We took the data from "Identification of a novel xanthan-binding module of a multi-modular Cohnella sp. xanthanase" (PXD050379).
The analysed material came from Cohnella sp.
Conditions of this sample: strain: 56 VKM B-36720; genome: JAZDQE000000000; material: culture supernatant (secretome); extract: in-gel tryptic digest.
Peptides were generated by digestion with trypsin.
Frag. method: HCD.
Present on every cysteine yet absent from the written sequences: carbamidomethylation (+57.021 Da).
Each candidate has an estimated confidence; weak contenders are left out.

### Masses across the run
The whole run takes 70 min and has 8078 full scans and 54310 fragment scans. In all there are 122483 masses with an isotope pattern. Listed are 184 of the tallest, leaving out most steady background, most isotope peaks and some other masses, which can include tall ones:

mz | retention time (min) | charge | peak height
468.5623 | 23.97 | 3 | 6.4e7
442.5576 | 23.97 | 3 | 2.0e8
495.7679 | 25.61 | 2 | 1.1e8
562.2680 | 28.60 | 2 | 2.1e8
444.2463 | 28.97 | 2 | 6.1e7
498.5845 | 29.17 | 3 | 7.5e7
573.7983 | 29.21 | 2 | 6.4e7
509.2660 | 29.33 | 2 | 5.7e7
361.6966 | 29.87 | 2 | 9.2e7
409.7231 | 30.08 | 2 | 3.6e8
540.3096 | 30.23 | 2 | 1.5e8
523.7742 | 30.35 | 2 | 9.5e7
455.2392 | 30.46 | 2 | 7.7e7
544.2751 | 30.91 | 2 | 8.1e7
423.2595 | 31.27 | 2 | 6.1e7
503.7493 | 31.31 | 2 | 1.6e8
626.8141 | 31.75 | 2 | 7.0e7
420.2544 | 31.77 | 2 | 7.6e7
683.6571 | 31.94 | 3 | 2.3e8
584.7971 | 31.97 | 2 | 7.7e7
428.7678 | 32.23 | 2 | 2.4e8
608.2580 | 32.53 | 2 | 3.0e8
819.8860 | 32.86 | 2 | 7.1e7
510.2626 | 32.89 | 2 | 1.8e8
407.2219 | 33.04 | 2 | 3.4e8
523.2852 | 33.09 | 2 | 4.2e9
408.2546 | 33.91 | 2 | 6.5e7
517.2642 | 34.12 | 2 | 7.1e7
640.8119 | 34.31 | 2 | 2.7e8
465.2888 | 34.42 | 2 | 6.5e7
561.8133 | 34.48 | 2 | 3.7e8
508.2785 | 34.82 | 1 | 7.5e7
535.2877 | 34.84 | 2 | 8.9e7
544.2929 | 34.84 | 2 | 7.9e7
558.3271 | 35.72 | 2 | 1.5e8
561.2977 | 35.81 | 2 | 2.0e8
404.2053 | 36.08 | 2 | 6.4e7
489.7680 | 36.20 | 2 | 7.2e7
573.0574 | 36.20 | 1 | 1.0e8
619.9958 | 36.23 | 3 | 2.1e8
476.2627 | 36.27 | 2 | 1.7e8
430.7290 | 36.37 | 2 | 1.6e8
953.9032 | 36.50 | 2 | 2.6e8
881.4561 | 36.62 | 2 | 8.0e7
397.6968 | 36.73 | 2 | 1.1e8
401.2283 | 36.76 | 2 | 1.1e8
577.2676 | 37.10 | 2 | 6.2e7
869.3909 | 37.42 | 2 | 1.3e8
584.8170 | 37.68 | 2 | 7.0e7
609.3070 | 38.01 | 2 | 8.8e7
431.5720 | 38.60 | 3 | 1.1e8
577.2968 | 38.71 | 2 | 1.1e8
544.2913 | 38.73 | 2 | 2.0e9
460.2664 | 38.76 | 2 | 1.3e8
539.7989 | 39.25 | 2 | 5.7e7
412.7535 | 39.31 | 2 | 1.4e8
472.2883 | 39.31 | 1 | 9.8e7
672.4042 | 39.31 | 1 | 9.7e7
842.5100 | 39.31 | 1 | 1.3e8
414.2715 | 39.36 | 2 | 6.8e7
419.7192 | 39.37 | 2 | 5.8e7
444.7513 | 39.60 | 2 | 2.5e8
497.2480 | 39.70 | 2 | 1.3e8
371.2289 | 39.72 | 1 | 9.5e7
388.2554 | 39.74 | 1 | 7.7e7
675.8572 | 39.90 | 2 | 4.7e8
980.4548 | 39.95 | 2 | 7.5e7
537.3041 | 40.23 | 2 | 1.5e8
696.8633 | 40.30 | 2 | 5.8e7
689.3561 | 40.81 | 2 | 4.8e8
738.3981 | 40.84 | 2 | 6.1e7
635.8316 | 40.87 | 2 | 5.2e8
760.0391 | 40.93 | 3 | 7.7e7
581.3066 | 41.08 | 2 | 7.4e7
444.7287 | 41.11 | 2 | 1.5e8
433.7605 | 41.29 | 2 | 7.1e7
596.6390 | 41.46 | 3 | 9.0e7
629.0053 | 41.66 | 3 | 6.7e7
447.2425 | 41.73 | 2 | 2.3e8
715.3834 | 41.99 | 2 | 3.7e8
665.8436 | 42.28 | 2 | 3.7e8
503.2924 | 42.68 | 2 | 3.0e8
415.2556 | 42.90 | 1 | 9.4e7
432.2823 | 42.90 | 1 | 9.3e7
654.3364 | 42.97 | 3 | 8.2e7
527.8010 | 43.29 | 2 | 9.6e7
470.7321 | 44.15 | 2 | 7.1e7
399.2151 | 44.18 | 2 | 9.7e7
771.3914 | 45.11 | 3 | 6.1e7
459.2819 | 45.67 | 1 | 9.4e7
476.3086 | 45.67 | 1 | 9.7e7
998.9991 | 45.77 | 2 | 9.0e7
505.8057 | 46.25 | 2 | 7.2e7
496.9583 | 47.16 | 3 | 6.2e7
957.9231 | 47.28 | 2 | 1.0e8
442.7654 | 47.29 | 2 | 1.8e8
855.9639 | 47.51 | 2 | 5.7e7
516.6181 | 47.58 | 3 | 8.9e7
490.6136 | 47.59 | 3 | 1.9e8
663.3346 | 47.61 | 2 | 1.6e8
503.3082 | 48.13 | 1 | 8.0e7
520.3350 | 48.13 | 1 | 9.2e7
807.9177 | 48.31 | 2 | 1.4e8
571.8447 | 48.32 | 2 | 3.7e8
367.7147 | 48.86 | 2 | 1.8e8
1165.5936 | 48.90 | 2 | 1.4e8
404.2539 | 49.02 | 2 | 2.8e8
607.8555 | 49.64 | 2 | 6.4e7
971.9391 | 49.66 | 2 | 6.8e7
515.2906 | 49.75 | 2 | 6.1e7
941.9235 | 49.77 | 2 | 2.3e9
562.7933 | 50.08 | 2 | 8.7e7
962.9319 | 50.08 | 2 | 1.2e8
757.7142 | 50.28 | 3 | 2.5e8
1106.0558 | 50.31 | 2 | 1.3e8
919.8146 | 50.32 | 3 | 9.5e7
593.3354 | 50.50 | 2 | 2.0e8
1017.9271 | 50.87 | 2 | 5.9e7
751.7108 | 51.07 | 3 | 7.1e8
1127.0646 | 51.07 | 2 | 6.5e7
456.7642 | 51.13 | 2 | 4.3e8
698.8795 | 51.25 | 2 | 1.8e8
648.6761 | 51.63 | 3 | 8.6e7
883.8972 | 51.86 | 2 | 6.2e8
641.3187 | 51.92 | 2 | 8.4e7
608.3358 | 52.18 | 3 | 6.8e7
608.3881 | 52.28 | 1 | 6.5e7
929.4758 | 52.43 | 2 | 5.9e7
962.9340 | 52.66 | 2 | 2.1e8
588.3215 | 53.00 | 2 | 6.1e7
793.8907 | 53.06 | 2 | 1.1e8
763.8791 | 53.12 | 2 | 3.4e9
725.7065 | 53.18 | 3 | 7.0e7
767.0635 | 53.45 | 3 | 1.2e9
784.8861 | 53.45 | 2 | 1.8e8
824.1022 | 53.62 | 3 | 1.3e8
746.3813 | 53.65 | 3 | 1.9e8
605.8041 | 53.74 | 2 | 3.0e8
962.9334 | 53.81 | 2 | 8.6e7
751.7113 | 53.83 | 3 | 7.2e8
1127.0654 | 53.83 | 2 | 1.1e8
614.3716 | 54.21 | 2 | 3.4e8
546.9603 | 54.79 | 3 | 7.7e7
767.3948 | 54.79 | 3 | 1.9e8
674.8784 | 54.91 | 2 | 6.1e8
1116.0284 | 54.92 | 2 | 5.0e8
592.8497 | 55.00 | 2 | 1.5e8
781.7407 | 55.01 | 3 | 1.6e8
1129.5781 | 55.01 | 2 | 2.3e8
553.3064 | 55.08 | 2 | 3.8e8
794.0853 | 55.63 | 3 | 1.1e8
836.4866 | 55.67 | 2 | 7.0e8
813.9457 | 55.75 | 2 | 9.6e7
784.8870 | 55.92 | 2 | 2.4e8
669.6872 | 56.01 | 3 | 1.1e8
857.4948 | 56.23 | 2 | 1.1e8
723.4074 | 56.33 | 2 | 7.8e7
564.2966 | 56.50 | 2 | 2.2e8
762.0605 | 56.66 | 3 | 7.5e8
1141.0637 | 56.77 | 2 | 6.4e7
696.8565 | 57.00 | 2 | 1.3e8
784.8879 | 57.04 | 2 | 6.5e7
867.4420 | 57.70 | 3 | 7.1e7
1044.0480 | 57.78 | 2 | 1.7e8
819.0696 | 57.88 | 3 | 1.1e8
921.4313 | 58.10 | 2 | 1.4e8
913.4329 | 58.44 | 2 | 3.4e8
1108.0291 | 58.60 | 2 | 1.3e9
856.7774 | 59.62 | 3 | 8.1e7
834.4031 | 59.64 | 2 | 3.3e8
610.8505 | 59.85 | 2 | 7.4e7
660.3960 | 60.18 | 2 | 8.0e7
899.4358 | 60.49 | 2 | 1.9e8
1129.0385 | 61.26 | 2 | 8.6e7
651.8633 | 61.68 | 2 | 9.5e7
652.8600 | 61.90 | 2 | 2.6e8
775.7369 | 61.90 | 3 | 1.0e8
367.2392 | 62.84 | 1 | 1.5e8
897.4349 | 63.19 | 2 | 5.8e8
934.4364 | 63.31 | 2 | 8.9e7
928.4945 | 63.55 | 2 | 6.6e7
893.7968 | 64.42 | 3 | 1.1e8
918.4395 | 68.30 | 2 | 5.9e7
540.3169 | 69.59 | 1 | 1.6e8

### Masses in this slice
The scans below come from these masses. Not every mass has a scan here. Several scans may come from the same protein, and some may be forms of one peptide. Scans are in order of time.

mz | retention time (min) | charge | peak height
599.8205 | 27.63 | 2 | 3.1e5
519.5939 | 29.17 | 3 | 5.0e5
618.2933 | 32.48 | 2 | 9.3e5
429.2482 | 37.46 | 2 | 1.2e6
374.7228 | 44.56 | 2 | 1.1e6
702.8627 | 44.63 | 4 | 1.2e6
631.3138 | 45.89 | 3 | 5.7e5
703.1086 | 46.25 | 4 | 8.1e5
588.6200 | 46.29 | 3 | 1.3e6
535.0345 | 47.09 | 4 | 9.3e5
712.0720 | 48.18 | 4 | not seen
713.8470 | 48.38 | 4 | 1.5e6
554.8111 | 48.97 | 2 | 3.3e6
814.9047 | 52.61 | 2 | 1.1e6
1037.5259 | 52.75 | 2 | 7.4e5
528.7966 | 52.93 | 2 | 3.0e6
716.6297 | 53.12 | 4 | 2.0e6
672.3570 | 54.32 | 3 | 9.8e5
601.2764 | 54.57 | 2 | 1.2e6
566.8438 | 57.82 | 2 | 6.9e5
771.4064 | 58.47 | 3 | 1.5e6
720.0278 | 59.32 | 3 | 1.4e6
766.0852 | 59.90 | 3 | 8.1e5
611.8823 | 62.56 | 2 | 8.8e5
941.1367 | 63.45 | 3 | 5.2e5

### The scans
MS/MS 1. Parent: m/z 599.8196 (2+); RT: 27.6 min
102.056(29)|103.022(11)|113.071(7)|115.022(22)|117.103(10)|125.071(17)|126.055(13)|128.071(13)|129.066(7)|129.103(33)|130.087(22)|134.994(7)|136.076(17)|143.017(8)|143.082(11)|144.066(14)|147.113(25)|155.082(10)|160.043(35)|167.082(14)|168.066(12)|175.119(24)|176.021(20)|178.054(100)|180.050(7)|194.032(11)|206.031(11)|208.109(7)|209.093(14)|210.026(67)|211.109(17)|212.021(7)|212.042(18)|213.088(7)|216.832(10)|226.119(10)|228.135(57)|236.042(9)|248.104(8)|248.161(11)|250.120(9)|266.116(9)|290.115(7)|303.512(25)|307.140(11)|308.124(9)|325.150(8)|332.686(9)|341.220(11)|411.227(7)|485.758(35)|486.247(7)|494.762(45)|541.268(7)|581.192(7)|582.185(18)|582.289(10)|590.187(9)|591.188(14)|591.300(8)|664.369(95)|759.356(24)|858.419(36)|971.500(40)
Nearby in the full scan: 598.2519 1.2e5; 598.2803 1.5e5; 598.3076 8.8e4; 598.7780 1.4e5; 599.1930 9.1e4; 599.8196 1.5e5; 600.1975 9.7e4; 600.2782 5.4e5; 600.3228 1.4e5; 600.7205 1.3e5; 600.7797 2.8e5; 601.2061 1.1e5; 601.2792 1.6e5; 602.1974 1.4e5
Suggested sequence: VQIVNNNNGAR [0.60]
Ions assigned: 175.119: y1; 211.109: b2-NH3; 228.135: b2; 341.220: b3; 486.247: y9++; 591.300: precursor-NH3++; 759.356: y7; 858.419: y8; 971.500: y9

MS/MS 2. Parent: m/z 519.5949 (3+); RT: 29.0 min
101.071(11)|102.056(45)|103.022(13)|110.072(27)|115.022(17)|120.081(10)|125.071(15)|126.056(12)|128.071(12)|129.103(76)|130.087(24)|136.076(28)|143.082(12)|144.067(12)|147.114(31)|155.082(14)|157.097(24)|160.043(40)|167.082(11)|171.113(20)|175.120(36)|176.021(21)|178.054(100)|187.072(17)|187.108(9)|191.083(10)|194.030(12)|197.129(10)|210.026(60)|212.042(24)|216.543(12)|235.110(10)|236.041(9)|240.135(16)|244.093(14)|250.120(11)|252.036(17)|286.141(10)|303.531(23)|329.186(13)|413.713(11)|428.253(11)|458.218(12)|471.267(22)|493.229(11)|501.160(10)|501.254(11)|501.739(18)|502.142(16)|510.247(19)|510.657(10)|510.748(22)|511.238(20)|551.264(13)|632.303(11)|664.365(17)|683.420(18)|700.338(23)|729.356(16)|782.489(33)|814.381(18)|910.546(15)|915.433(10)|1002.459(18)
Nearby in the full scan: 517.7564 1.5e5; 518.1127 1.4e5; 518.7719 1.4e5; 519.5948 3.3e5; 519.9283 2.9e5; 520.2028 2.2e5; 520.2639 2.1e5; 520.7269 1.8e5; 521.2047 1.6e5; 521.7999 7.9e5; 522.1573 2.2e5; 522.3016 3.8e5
Suggested sequence: VGEGIVSTNGSANSHK [0.99]
Ions assigned: 102.056: imm(E); 110.072: imm(H); 129.103: a2; 130.087: y1-NH3; 147.114: y1; 157.097: b2; 244.093: internal GEG; 286.141: b3; 458.218: y9++; 493.229: y10-NH3++; 501.739: y10++; 551.264: y11++; 700.338: y7; 729.356: y15++; 814.381: y8; 915.433: y9; 1002.459: y10

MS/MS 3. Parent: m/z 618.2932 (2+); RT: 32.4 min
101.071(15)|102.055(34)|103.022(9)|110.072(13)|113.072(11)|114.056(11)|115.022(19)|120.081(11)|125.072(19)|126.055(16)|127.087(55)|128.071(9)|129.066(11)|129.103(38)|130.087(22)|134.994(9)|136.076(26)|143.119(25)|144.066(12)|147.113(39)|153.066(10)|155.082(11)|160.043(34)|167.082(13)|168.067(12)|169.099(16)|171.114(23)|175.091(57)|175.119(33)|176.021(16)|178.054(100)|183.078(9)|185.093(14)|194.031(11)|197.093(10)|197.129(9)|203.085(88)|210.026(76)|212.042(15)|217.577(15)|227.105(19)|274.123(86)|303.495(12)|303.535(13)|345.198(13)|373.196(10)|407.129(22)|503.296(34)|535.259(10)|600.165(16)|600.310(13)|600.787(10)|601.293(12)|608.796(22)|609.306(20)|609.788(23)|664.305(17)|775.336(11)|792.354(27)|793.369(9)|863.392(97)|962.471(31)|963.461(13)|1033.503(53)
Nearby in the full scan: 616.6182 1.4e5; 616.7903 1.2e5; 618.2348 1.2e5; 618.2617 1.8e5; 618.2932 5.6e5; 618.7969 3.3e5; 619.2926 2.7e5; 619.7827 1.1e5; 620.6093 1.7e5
Suggested sequence: AMAVAQEQEMK [0.99]
Ions assigned: 101.071: imm(Q); 102.055: imm(E); 129.103: y1-H2O; 130.087: y1-NH3; 147.113: y1; 175.091: a2; 203.085: b2; 274.123: b3; 345.198: a4; 373.196: b4; 535.259: y4; 609.788: precursor-NH3++; 664.305: y5; 775.336: y6-NH3; 792.354: y6; 863.392: y7; 962.471: y8; 1033.503: y9

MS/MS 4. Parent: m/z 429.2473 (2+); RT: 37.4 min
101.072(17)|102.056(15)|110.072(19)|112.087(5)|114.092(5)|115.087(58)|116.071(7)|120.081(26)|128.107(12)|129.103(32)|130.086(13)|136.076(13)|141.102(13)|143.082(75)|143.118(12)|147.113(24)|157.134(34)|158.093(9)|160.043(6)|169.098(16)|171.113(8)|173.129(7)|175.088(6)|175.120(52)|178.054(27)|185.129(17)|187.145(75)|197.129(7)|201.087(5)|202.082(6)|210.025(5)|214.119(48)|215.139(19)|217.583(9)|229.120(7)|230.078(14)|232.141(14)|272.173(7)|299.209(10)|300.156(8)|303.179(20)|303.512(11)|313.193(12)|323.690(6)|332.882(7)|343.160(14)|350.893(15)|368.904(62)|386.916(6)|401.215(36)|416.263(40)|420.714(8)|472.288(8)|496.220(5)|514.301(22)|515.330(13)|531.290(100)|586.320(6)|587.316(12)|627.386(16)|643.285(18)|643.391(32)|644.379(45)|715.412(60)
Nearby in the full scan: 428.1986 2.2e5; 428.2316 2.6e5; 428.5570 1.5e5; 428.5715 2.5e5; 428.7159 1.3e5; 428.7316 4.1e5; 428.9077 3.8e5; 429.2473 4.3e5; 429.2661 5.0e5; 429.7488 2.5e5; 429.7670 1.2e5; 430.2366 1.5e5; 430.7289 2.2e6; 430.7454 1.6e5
Suggested sequence: AAAIDLAGR [0.98]
Ions assigned: 112.087: imm(R-NH3); 115.087: a2; 143.082: b2; 158.093: y1-NH3; 175.120: y1; 214.119: b3; 232.141: y2; 300.156: internal AID; 303.179: y3; 416.263: y4; 531.290: y5; 644.379: y6; 715.412: y7

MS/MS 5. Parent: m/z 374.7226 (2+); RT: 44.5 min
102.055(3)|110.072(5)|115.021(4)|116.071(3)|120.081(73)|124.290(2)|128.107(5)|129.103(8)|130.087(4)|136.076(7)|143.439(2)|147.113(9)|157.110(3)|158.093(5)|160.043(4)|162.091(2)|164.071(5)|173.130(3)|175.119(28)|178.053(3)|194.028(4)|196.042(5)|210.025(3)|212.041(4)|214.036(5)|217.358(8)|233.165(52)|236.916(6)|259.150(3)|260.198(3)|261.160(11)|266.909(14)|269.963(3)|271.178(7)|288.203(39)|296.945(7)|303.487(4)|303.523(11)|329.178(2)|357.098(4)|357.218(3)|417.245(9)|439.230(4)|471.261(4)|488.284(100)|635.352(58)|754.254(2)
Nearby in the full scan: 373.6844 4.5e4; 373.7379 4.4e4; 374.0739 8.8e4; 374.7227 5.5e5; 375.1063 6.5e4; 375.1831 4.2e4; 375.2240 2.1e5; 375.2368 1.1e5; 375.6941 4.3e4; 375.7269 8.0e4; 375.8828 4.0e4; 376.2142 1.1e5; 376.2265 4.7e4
Suggested sequence: IFAGVNK [0.95]
Ions assigned: 120.081: imm(F); 129.103: y1-H2O; 130.087: y1-NH3; 147.113: y1; 233.165: a2; 261.160: b2; 417.245: y4; 471.261: y5-NH3; 488.284: b5; 635.352: y6

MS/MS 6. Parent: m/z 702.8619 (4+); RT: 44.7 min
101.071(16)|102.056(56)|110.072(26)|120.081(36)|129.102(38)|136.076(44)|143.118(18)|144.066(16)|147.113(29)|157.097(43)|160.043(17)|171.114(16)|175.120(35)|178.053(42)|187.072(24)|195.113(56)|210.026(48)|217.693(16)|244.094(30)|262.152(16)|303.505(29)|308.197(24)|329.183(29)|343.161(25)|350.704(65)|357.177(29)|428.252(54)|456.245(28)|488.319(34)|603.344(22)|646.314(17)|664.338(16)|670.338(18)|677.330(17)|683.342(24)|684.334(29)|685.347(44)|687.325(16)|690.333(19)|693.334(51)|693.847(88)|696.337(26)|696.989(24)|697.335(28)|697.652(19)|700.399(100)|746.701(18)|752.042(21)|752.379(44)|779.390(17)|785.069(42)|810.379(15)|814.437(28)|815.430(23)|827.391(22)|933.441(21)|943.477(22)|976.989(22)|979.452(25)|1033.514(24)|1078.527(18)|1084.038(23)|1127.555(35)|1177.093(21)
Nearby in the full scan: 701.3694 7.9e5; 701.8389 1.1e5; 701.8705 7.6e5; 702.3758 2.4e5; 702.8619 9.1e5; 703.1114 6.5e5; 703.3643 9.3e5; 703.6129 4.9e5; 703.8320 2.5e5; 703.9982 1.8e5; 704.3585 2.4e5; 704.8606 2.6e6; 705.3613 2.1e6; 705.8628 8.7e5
Relative to scan 2, the neutral mass is about 1251.66 Da heavier. Recurring here: that scan's b2. Moved by the same mass, divided by the ion's charge: that scan's y9++ to 1084.038 (y20++ here), y10++ to 1127.555 (y21++ here), y11++ to 1177.093 (y22++ here).
Suggested sequence: VGEGIVSTNGSANSHKDVLENPDLISR [0.99]
Ions assigned: 102.056: imm(E); 110.072: imm(H); 129.102: a2; 157.097: b2; 175.120: y1; 244.094: internal GEG; 262.152: y2; 343.161: b4; 350.704: y6++; 357.177: internal LEN; 428.252: a5; 456.245: b5; 488.319: y4; 603.344: y5; 700.399: y6; 752.042: y21+++; 752.379: y21+++ 13C; 785.069: y22+++; 814.437: y7; 827.391: b17++; 943.477: y8; 1033.514: y19++; 1084.038: y20++; 1127.555: y21++; 1177.093: y22++

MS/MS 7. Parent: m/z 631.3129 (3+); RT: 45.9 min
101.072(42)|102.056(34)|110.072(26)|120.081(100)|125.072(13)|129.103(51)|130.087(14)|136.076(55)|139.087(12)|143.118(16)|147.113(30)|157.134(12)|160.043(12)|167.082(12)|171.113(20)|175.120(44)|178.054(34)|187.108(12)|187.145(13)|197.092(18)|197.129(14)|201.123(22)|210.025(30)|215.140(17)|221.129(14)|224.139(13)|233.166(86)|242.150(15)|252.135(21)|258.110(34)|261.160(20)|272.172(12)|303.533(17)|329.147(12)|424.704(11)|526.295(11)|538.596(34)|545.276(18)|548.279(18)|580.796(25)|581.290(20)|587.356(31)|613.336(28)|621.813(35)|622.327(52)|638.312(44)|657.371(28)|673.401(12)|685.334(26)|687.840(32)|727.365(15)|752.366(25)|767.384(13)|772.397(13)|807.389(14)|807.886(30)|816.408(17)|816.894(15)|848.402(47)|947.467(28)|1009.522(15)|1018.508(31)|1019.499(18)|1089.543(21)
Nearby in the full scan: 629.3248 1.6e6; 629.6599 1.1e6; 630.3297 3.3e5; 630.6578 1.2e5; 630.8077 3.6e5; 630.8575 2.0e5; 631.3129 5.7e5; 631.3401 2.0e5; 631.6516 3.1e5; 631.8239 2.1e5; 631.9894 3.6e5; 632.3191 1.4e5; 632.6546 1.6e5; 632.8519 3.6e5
Suggested sequence: FLQEVDAAAVYHNASTR [0.90]
Ions assigned: 101.072: imm(Q); 102.056: imm(E); 110.072: imm(H); 120.081: imm(F); 136.076: imm(Y); 143.118: internal AV-CO; 171.113: internal AV; 175.120: y1; 233.166: a2; 242.150: internal LQ; 258.110: internal QE; 261.160: b2; 329.147: internal DAAA; 424.704: y7++; 545.276: y10++; 548.279: y5; 580.796: y11++; 638.312: y12++; 685.334: y6; 687.840: y13++; 752.366: y14++; 807.389: y15-H2O++; 807.886: y15-NH3++; 848.402: y7; 947.467: y8; 1018.508: y9; 1089.543: y10

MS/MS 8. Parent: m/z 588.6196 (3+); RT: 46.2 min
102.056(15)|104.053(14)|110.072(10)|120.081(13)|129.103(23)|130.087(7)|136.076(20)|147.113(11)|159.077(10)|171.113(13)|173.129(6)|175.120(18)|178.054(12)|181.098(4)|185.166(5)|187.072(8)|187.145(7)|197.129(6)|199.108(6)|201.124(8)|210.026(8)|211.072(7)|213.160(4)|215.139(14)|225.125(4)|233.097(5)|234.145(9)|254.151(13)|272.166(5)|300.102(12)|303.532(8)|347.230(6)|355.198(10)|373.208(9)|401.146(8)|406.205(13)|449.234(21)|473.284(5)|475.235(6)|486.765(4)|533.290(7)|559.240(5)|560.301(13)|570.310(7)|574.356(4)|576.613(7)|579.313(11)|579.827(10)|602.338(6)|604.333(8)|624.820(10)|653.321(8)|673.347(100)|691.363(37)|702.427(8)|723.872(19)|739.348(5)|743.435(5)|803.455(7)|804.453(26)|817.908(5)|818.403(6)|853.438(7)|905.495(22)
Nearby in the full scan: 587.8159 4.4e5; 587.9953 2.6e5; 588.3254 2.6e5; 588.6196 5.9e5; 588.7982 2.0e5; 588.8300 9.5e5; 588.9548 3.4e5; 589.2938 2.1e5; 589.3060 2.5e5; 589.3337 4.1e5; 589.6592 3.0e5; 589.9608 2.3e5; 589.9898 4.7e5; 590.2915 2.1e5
Suggested sequence: EGMTPEFVRDEVAAGR [0.99]
Ions assigned: 102.056: a1; 104.053: imm(M); 120.081: imm(F); 159.077: a2; 175.120: y1; 187.072: b2; 300.102: b3-H2O; 401.146: b4-H2O; 473.284: y5; 486.765: y9++; 560.301: y10++; 624.820: y11++; 673.347: y12++; 723.872: y13++; 817.908: y15++; 818.403: y15++ 13C

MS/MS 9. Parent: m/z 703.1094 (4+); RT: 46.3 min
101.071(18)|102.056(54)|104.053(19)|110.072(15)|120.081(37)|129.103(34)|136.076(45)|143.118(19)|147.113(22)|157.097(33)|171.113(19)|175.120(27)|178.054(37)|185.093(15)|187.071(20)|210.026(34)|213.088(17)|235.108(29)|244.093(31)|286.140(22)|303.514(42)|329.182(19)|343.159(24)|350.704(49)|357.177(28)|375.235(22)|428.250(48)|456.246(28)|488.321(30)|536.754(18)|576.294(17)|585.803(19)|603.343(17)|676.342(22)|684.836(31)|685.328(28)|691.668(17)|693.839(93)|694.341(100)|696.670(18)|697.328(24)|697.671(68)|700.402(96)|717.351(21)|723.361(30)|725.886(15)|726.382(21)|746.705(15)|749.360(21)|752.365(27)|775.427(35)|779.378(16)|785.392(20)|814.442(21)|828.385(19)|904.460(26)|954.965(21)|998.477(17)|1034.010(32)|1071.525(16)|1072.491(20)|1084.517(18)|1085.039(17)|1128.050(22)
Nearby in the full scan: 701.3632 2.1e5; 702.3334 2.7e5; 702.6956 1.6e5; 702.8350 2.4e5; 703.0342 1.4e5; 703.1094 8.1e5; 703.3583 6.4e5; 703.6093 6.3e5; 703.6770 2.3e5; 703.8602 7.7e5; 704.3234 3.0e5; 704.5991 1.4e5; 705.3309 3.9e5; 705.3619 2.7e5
Relative to scan 6, this peptide measures about 0.99 Da heavier. Shared peaks include scan 6's b4, b5, y1, y4, y5, y6, y6++ and y7. Shifted by that mass, divided by the ion's charge: scan 6's y19++ to 1034.010, y21++ to 1128.050, y21+++ to 752.365, y22+++ to 785.392.
Suggested sequence: VGEGIVSTN(+0.98)GSANSHKDVLENPDLISR [0.85]
Ions assigned: 102.056: imm(E); 110.072: imm(H); 129.103: a2; 157.097: b2; 175.120: y1; 244.093: internal GEG; 286.140: b3; 343.159: b4; 350.704: y6++; 357.177: internal LEN; 375.235: y3; 428.250: a5; 456.246: b5; 488.321: y4; 603.343: y5; 697.328: b15-H2O++; 700.402: y6; 723.361: y20+++; 752.365: y21+++; 785.392: y22+++; 814.442: y7; 904.460: y16++; 998.477: b20++; 1034.010: y19++; 1128.050: y21++

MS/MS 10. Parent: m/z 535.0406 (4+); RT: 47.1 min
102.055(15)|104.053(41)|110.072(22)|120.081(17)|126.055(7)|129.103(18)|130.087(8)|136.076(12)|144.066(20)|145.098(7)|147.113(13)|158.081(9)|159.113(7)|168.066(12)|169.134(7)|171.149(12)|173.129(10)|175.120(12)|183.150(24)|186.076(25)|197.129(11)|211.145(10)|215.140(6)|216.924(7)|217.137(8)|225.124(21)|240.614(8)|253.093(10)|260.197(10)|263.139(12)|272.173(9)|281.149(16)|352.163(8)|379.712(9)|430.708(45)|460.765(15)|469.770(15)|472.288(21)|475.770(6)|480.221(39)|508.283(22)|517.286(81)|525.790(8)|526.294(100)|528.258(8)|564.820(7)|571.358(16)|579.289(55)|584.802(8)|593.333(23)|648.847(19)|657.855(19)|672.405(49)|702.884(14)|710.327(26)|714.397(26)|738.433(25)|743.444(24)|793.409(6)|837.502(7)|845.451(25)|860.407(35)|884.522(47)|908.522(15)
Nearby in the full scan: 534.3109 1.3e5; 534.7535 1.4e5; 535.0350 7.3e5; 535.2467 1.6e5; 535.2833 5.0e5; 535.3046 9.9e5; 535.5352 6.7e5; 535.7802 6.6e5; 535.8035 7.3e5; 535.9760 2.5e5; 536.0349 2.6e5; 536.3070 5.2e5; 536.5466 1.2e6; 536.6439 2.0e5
Suggested sequence: HDVQVMIEGPGHVPMHLIK [0.90]
Ions assigned: 102.055: imm(E); 104.053: imm(M); 110.072: imm(H); 129.103: y1-H2O; 130.087: y1-NH3; 147.113: y1; 240.614: b4++; 253.093: b2; 260.197: y2; 352.163: b3; 480.221: b4; 564.820: y10++; 579.289: b5; 593.333: y11++; 648.847: y12-H2O++; 657.855: y12++; 710.327: b6; 714.397: y13++; 738.433: y6; 837.502: y7

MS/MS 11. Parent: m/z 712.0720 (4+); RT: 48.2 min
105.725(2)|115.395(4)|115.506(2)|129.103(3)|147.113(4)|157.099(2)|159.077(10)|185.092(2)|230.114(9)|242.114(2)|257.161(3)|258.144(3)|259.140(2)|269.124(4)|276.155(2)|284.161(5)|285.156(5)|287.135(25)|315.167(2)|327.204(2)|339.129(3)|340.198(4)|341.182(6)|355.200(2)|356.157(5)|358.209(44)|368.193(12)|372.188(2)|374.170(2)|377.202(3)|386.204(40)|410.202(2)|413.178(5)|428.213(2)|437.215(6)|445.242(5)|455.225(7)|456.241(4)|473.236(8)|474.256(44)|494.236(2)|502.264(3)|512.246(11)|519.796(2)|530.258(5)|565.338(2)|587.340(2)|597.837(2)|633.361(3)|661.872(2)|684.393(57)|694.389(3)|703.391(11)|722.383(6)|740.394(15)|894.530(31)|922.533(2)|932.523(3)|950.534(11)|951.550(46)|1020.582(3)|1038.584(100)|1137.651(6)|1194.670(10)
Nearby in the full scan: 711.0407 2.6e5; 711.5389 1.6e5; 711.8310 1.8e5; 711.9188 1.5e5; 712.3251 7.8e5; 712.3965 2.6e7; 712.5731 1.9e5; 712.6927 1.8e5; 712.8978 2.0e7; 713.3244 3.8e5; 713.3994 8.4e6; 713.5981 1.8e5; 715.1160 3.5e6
Suggested sequence: no peptide assigned
Part of the spectrum fits: TGAGVSGPIPLPTEK, charge 2, m/z 712.40; its peaks: 147.113: y1; 159.077: b2; 230.114: b3; 276.155: y2; 287.135: b4; 377.202: y3; 386.204: b5; 473.236: b6; 474.256: y4; 530.258: b7; 587.340: y5; 684.393: y6; 740.394: b9; 894.530: y8; 950.534: b11; 951.550: y9; 1038.584: y10; 1137.651: y11; 1194.670: y12

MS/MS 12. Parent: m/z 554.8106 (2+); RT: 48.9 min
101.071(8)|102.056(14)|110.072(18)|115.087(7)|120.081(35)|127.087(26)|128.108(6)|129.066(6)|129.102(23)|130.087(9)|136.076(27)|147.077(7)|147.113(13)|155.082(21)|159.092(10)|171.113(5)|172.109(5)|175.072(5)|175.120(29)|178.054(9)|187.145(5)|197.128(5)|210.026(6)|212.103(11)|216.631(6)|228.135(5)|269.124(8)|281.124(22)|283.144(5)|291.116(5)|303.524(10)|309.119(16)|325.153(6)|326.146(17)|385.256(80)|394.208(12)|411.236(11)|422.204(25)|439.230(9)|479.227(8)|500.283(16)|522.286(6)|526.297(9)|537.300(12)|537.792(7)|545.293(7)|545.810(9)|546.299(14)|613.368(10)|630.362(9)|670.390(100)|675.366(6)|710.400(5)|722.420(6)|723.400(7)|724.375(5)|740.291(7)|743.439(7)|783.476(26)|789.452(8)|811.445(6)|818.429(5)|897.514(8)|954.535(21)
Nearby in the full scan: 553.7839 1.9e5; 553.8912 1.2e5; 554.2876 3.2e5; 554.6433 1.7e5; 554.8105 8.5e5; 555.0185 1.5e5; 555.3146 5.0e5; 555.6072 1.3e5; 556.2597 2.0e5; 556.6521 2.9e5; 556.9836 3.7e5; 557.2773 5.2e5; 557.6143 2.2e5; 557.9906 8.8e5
Suggested sequence: GPGNLGLDPLR [0.99]
Ions assigned: 127.087: a2; 155.082: b2; 171.113: internal LG; 175.120: y1; 212.103: b3; 228.135: internal NL; 269.124: internal PGN; 309.119: b4-NH3; 326.146: b4; 385.256: y3; 411.236: a5; 422.204: b5-NH3; 439.230: b5; 479.227: b6-NH3; 500.283: y4; 526.297: y10++; 545.810: precursor-H2O++; 546.299: precursor-NH3++; 613.368: y5; 670.390: y6; 783.476: y7; 897.514: y8; 954.535: y9

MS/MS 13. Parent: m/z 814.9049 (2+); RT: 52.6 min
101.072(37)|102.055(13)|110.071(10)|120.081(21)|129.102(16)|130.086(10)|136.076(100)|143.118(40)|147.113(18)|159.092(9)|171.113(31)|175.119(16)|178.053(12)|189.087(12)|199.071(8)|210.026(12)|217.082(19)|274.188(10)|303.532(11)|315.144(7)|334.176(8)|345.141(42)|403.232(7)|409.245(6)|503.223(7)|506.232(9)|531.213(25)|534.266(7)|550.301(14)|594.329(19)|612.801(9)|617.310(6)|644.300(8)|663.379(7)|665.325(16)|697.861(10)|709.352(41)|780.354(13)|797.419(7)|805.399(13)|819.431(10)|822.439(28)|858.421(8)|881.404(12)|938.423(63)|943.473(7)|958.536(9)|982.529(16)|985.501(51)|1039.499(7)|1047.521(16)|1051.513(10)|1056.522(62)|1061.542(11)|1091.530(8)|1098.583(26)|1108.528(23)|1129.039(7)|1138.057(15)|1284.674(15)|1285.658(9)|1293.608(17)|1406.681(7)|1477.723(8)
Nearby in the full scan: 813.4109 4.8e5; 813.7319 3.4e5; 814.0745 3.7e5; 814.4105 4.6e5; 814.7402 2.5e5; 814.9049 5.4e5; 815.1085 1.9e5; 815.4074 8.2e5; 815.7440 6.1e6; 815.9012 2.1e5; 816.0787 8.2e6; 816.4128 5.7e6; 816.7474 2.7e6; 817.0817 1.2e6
Suggested sequence: SEQWIYLN(+0.98)GQYVK [0.99]
Ions assigned: 101.072: imm(Q); 102.055: imm(E); 129.102: y1-H2O; 130.086: y1-NH3; 136.076: imm(Y); 147.113: y1; 159.092: imm(W); 189.087: a2; 199.071: b2-H2O; 217.082: b2; 345.141: b3; 409.245: y3; 503.223: a4; 531.213: b4; 594.329: y5; 644.300: b5; 709.352: y6; 805.399: y7-NH3; 822.439: y7; 985.501: y8; 1098.583: y9; 1284.674: y10

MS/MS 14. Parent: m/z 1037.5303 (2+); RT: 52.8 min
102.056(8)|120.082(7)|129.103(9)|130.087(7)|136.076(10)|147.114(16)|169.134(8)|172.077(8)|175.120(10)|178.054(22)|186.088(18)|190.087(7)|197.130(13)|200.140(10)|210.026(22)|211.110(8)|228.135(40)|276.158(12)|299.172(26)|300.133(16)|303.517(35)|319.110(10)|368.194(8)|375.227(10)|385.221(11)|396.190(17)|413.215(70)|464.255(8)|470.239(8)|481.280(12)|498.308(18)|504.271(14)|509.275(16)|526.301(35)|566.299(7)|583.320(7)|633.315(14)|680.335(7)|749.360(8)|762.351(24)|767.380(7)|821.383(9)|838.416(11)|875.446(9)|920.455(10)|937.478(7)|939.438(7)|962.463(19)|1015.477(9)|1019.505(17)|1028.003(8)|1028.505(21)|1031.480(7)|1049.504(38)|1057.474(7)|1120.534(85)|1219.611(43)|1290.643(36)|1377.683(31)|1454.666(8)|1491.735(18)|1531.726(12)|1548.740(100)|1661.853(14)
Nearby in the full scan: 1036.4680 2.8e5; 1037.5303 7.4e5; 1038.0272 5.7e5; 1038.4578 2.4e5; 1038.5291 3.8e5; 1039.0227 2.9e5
Suggested sequence: INANIGNSAVASSIEEEVEK [0.90]
Ions assigned: 102.056: imm(E); 129.103: y1-H2O; 130.087: y1-NH3; 147.114: y1; 186.088: internal NA; 200.140: a2; 211.110: b2-NH3; 228.135: b2; 276.158: y2; 299.172: b3; 300.133: internal NAN; 375.227: y3; 385.221: a4; 396.190: b4-NH3; 413.215: b4; 498.308: a5; 504.271: y4; 509.275: b5-NH3; 526.301: b5; 566.299: b6-NH3; 583.320: b6; 633.315: y5; 680.335: b7-NH3; 762.351: y6; 767.380: b8-NH3; 838.416: b9-NH3; 875.446: y7; 937.478: b10-NH3; 962.463: y8; 1028.505: precursor-H2O++; 1031.480: y9-H2O; 1049.504: y9; 1120.534: y10; 1219.611: y11; 1290.643: y12; 1377.683: y13; 1491.735: y14; 1531.726: y15-NH3; 1548.740: y15; 1661.853: y16

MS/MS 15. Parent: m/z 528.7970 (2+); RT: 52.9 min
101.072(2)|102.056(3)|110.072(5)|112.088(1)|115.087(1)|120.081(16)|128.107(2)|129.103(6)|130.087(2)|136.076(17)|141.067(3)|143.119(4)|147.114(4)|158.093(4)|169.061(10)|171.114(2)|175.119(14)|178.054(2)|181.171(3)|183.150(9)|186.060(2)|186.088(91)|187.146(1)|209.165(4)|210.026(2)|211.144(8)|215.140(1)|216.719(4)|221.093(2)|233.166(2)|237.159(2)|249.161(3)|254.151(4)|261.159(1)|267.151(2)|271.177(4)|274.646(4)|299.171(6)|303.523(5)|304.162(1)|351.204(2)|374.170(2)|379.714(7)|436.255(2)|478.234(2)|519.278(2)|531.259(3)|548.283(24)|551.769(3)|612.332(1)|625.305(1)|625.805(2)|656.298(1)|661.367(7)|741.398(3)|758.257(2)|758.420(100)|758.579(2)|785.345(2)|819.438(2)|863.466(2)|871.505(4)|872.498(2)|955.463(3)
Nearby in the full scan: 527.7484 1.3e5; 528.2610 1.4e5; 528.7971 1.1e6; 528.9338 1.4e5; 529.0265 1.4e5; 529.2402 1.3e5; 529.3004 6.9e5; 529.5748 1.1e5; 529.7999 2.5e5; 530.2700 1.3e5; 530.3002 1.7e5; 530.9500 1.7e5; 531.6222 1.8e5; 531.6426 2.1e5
Suggested sequence: ANIPLPFER [0.95]
Ions assigned: 102.056: imm(E); 112.088: imm(R-NH3); 120.081: imm(F); 158.093: a2; 169.061: b2-NH3; 175.119: y1; 183.150: internal IP-CO; 186.088: b2; 211.144: internal IP; 271.177: a3; 274.646: y4++; 299.171: b3; 304.162: y2; 374.170: internal PFE; 379.714: y6++; 436.255: y7++; 531.259: y4-NH3; 548.283: y4; 661.367: y5; 741.398: y6-NH3; 758.420: y6; 871.505: y7

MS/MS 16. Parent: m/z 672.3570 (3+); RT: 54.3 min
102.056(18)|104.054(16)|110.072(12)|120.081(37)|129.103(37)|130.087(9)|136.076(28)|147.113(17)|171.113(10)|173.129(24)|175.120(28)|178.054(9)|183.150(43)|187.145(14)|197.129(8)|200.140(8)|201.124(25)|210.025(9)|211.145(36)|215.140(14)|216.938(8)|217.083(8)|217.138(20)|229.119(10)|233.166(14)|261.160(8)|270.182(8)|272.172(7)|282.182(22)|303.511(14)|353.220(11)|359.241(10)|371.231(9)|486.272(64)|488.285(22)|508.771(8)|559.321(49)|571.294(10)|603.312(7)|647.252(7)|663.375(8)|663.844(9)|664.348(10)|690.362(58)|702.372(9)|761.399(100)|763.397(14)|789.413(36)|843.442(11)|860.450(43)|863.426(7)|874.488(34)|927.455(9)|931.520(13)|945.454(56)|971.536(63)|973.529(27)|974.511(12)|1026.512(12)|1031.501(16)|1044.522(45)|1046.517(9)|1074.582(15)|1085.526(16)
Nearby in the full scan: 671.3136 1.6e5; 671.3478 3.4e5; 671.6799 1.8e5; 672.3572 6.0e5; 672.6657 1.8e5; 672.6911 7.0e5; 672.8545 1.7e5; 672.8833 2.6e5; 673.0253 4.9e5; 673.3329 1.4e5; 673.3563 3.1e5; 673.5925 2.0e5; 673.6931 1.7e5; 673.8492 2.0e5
Suggested sequence: AKVVESESDVPLAMAEALR [0.99]
Ions assigned: 102.056: imm(E); 104.054: imm(M); 175.120: y1; 183.150: internal PL-CO; 197.129: internal VP; 200.140: b2; 201.124: internal VE-CO; 211.145: internal PL; 217.083: internal ES; 229.119: internal VE; 282.182: b3-NH3; 359.241: y3; 486.272: y9++; 488.285: y4; 559.321: y5; 571.294: b11++; 690.362: y6; 761.399: y7; 874.488: y8; 945.454: b9; 971.536: y9; 1026.512: b10-H2O; 1044.522: b10

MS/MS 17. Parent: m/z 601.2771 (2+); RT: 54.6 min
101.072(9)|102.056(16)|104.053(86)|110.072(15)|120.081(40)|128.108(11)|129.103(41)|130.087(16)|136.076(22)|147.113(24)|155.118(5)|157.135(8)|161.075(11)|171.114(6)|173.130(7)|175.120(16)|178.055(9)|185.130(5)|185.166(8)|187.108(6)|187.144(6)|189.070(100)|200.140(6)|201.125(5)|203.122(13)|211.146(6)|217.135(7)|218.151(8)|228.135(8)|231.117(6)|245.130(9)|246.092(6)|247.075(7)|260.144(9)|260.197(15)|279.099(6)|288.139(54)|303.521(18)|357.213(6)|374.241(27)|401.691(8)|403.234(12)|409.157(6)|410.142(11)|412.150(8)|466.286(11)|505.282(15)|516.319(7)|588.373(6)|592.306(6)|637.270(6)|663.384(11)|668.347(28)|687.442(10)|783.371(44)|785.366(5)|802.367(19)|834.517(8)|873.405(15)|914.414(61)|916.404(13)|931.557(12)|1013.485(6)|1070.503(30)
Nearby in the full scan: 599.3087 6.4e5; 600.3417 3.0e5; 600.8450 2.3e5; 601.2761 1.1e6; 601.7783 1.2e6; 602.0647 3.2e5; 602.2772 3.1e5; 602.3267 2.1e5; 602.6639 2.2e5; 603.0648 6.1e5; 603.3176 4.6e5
Suggested sequence: MGVMDYMNLK [0.99]
Ions assigned: 104.053: imm(M); 129.103: y1-H2O; 130.087: y1-NH3; 136.076: imm(Y); 147.113: y1; 161.075: a2; 189.070: b2; 200.140: internal NL-CO; 203.122: internal VM-CO; 228.135: internal NL; 231.117: internal VM; 246.092: internal MN; 247.075: internal MD; 260.144: a3; 260.197: y2; 279.099: internal DY; 288.139: b3; 357.213: y3-NH3; 374.241: y3; 409.157: internal YMN; 410.142: internal MDY; 505.282: y4; 668.347: y5; 783.371: y6; 914.414: y7; 1013.485: y8; 1070.503: y9

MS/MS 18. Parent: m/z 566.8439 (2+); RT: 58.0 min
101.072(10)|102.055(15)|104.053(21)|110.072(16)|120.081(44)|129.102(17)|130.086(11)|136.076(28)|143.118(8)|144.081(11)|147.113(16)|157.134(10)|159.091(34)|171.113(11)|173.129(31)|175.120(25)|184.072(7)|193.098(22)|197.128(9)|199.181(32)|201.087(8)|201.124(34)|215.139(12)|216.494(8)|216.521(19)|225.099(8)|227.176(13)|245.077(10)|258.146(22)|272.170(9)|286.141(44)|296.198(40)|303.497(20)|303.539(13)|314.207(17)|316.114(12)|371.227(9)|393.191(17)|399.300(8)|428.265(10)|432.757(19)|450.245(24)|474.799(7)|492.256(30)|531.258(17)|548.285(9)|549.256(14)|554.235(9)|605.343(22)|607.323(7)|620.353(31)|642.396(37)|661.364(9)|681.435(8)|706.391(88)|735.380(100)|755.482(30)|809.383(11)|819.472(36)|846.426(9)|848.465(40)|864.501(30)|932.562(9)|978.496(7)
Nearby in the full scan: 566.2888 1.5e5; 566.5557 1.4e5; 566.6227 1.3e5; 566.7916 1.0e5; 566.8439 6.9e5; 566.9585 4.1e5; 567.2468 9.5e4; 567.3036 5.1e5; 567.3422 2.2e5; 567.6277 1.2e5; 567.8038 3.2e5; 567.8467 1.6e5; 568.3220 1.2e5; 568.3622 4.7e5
Suggested sequence: ISIITLVAM(+15.99)R [0.99]
Ions assigned: 104.053: imm(M); 173.129: a2; 175.120: y1; 201.124: b2; 296.198: b3-H2O; 314.207: b3; 393.191: y3; 492.256: y4; 605.343: y5; 642.396: y6-CH4SO; 706.391: y6; 755.482: y7-CH4SO; 819.472: y7; 932.562: y8

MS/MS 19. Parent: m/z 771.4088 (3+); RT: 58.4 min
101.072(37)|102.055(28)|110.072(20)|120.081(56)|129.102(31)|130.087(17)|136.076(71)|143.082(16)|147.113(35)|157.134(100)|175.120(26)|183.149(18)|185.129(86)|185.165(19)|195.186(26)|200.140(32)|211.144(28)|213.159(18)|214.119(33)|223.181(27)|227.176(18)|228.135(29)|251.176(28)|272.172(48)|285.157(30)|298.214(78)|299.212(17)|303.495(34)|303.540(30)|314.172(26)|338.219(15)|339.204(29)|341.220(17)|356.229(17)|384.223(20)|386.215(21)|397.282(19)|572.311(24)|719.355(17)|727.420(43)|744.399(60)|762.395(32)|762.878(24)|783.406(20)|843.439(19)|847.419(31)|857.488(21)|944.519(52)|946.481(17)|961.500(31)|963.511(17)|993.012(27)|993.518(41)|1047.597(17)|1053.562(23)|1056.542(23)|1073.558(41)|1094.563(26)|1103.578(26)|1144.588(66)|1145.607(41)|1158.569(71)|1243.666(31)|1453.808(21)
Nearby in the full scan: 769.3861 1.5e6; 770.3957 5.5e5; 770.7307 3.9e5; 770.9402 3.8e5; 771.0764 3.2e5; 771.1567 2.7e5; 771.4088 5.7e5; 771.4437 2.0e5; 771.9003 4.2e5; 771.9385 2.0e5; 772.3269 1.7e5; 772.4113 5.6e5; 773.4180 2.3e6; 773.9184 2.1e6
Suggested sequence: AAAIDLAGRDVLQAVQM(+15.99)SVNPR at M+1 [0.70] or AAAIDLAGRDVLQ(+0.98)AVQM(+15.99)SVNPR [0.20]
Deamidation and a 13C precursor both add about 1 Da.
Ions assigned, taking the likeliest candidate: 101.072: imm(Q); 143.082: b2; 175.120: y1; 214.119: b3; 272.172: y2; 386.215: y3; 572.311: y5; 719.355: y6; 843.439: y15++; 847.419: y7; 946.481: y8; 963.511: b19++; 993.012: y18++; 993.518: y18++ 13C; 1053.562: b11

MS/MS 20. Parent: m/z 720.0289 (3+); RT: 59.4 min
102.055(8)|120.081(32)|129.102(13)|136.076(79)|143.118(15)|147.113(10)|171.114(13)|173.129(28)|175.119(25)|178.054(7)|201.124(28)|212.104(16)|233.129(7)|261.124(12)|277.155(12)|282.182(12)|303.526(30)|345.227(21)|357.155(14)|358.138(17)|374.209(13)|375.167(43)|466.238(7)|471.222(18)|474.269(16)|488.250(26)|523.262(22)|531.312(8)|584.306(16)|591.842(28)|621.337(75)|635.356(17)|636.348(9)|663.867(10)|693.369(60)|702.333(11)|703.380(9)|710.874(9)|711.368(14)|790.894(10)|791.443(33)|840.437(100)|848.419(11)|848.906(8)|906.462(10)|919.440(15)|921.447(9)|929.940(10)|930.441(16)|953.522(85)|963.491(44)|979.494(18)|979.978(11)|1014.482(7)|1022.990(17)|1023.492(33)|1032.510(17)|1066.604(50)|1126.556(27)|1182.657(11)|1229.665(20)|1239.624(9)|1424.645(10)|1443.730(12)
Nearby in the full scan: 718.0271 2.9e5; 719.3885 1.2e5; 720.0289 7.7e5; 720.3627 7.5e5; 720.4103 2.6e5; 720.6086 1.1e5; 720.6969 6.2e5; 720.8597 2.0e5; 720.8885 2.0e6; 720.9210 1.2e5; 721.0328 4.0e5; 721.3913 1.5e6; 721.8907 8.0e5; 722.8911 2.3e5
Suggested sequence: ISVYDHGFLYGDGIFEGIR [0.99]
Ions assigned: 102.055: imm(E); 120.081: imm(F); 136.076: imm(Y); 143.118: internal GI-CO; 171.114: internal GI; 173.129: a2; 175.119: y1; 201.124: b2; 277.155: internal LY; 282.182: b3-H2O; 345.227: y3; 474.269: y4; 621.337: y5; 790.894: y14++; 791.443: y7; 848.419: y15++; 906.462: y8; 919.440: b8; 929.940: y16++; 930.441: y16++ 13C; 963.491: y9; 979.494: y17++; 1014.482: y18-NH3++; 1022.990: y18++; 1023.492: y18++ 13C; 1032.510: b9; 1126.556: y10; 1239.624: y11; 1424.645: b13; 1443.730: y13

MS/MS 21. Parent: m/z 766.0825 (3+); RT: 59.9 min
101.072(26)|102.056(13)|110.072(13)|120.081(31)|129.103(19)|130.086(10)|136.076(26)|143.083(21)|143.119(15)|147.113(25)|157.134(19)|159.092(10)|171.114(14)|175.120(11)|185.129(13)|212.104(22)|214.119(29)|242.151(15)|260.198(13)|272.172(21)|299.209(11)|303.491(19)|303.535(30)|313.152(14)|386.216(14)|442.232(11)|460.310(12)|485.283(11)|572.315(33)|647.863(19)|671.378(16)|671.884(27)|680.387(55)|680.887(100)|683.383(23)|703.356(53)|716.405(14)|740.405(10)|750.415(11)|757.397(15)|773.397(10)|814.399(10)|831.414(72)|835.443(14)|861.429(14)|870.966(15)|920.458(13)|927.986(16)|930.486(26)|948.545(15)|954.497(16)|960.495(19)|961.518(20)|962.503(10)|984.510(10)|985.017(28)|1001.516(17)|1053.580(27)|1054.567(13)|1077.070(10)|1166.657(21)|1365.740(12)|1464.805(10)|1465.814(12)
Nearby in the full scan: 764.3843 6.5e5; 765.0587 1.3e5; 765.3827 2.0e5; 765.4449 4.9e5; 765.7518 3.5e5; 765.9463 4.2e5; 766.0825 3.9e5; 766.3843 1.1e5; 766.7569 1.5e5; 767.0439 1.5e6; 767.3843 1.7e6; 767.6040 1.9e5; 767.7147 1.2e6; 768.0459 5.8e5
Suggested sequence: AAAIDLAGRDVLQAVQMSVNPR at M+1 [0.99]
Ions assigned: 101.072: imm(Q); 143.083: b2; 143.119: internal AV-CO; 157.134: internal AI-CO; 171.114: internal AV; 175.120: y1; 185.129: internal AI; 212.104: internal NP; 214.119: b3; 242.151: internal LQ; 272.172: y2; 386.216: y3; 442.232: b5; 485.283: y4; 572.315: y5; 647.863: b13++; 671.378: y12++; 671.884: y12++ 13C; 683.383: b8; 703.356: y6; 814.399: y7-NH3; 831.414: y7; 835.443: y15++; 870.966: y16++; 930.486: y8; 954.497: b10; 984.510: y9-NH3; 985.017: y18++; 1001.516: y9; 1053.580: b11; 1077.070: y20++; 1166.657: b12; 1365.740: b14; 1464.805: b15; 1465.814: b15 13C

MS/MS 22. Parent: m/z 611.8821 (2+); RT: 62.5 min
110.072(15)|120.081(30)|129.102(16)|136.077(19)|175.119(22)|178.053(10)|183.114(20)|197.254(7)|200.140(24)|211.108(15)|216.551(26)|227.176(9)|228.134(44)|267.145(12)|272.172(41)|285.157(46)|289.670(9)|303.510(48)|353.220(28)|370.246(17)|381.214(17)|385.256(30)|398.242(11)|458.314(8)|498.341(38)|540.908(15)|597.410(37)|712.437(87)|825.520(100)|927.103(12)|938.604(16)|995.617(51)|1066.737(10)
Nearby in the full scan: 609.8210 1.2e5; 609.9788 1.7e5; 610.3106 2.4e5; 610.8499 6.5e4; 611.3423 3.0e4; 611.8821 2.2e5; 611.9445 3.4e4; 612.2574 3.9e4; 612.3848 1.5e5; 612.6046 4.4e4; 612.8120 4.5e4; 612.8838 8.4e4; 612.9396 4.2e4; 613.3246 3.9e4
Suggested sequence: LNGLLDVIIPR [0.99]
Ions assigned: 175.119: y1; 200.140: a2; 211.108: b2-NH3; 227.176: internal LL; 228.134: b2; 267.145: b3-H2O; 272.172: y2; 285.157: b3; 370.246: a4; 381.214: b4-NH3; 385.256: y3; 398.242: b4; 498.341: y4; 597.410: y5; 712.437: y6; 825.520: y7; 938.604: y8; 995.617: y9

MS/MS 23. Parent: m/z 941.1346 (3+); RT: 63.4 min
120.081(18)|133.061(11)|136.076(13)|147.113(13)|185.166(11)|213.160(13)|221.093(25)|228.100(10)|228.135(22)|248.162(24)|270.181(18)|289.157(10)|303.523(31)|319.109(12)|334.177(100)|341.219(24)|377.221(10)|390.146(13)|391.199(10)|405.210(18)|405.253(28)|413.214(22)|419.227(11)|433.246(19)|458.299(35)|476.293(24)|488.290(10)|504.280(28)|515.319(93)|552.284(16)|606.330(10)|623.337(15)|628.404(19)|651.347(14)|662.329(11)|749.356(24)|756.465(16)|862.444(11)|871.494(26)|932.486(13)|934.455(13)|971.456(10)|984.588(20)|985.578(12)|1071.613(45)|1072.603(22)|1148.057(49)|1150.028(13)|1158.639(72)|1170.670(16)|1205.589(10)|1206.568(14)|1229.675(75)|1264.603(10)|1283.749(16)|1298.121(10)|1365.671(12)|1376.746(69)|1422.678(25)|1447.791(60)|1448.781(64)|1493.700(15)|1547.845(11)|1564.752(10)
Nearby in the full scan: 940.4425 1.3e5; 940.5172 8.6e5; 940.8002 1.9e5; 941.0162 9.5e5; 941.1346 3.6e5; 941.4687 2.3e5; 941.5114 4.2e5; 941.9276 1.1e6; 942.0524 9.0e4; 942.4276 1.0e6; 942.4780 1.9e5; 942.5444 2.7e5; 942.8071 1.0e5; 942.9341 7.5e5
Suggested sequence: INANIGNSAVASSIEEEVEKMTWATR at M+1 [0.55]
Ions assigned: 228.135: b2; 413.214: b4; 552.284: y9-H2O++; 1148.057: y21++; 1264.603: b24-NH3++

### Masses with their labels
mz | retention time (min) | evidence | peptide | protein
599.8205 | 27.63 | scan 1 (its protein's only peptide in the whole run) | VQIVNNNNGAR (uncertain) | panD, if the peptide is right (rests on one peptide)
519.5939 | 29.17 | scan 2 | VGEGIVSTNGSANSHK | floA
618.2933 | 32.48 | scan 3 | AMAVAQEQEMK | floA
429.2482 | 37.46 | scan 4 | AAAIDLAGR | floA
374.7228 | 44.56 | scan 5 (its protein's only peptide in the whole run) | IFAGVNK | Copper amine oxidase-like protein (A0A3D9KJ96) (rests on one peptide)
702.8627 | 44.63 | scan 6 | VGEGIVSTNGSANSHKDVLENPDLISR | floA
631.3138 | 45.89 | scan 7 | FLQEVDAAAVYHNASTR | proA
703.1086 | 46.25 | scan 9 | VGEGIVSTN(+0.98)GSANSHKDVLENPDLISR | floA
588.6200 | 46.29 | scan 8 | EGMTPEFVRDEVAAGR | thiC
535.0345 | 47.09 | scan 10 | HDVQVMIEGPGHVPMHLIK | thiC
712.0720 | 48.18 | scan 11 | unassigned | -
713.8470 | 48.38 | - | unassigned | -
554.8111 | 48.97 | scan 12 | GPGNLGLDPLR | ilvE
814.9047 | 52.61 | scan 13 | SEQWIYLN(+0.98)GQYVK | ilvE
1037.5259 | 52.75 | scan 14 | INANIGNSAVASSIEEEVEK | a variant or close relative of thiC
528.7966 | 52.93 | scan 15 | ANIPLPFER | floA
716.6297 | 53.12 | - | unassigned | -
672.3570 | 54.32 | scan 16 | AKVVESESDVPLAMAEALR | floA
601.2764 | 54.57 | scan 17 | MGVMDYMNLK | floA
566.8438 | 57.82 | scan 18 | ISIITLVAM(+15.99)R | floA
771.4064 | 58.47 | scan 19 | AAAIDLAGRDVLQAVQM(+15.99)SVNPR at M+1 (uncertain) | floA
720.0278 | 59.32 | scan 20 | ISVYDHGFLYGDGIFEGIR | ilvE
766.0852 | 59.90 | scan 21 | AAAIDLAGRDVLQAVQMSVNPR at M+1 | floA
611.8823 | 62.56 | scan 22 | LNGLLDVIIPR | proA
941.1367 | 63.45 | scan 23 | INANIGNSAVASSIEEEVEKMTWATR at M+1 (uncertain) | a variant or close relative of thiC, if the peptide is right

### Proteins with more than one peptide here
- Scans 2, 3, 4, 6, 9, 15, 16, 17, 18, 19 and 21: 9 peptides of Flotillin-like protein FloA (floA, A0ABT6TIG2, Cohnella hashimotonis). These scans cover residues 45-54, 105-135, 180-206, 260-270, 278-296 and 300-309 of its 334 residues.
- Scans 7 and 22: 2 peptides of Gamma-glutamyl phosphate reductase (proA, A0A3D9IAP2, Cohnella phaseoli). These scans cover residues 192-202 and 353-369 of its 415 residues.
- Scans 8, 10 and 14: 3 peptides of Phosphomethylpyrimidine synthase (thiC, A0ABT6TCQ5, Cohnella hashimotonis) or of its close relatives. Scan 23 may belong here too.
- Scans 12, 13 and 20: 3 peptides of Branched-chain-amino-acid aminotransferase (ilvE, A0ABT6TEY2, Cohnella hashimotonis). These scans cover residues 2-14, 20-38 and 97-107 of its 293 residues.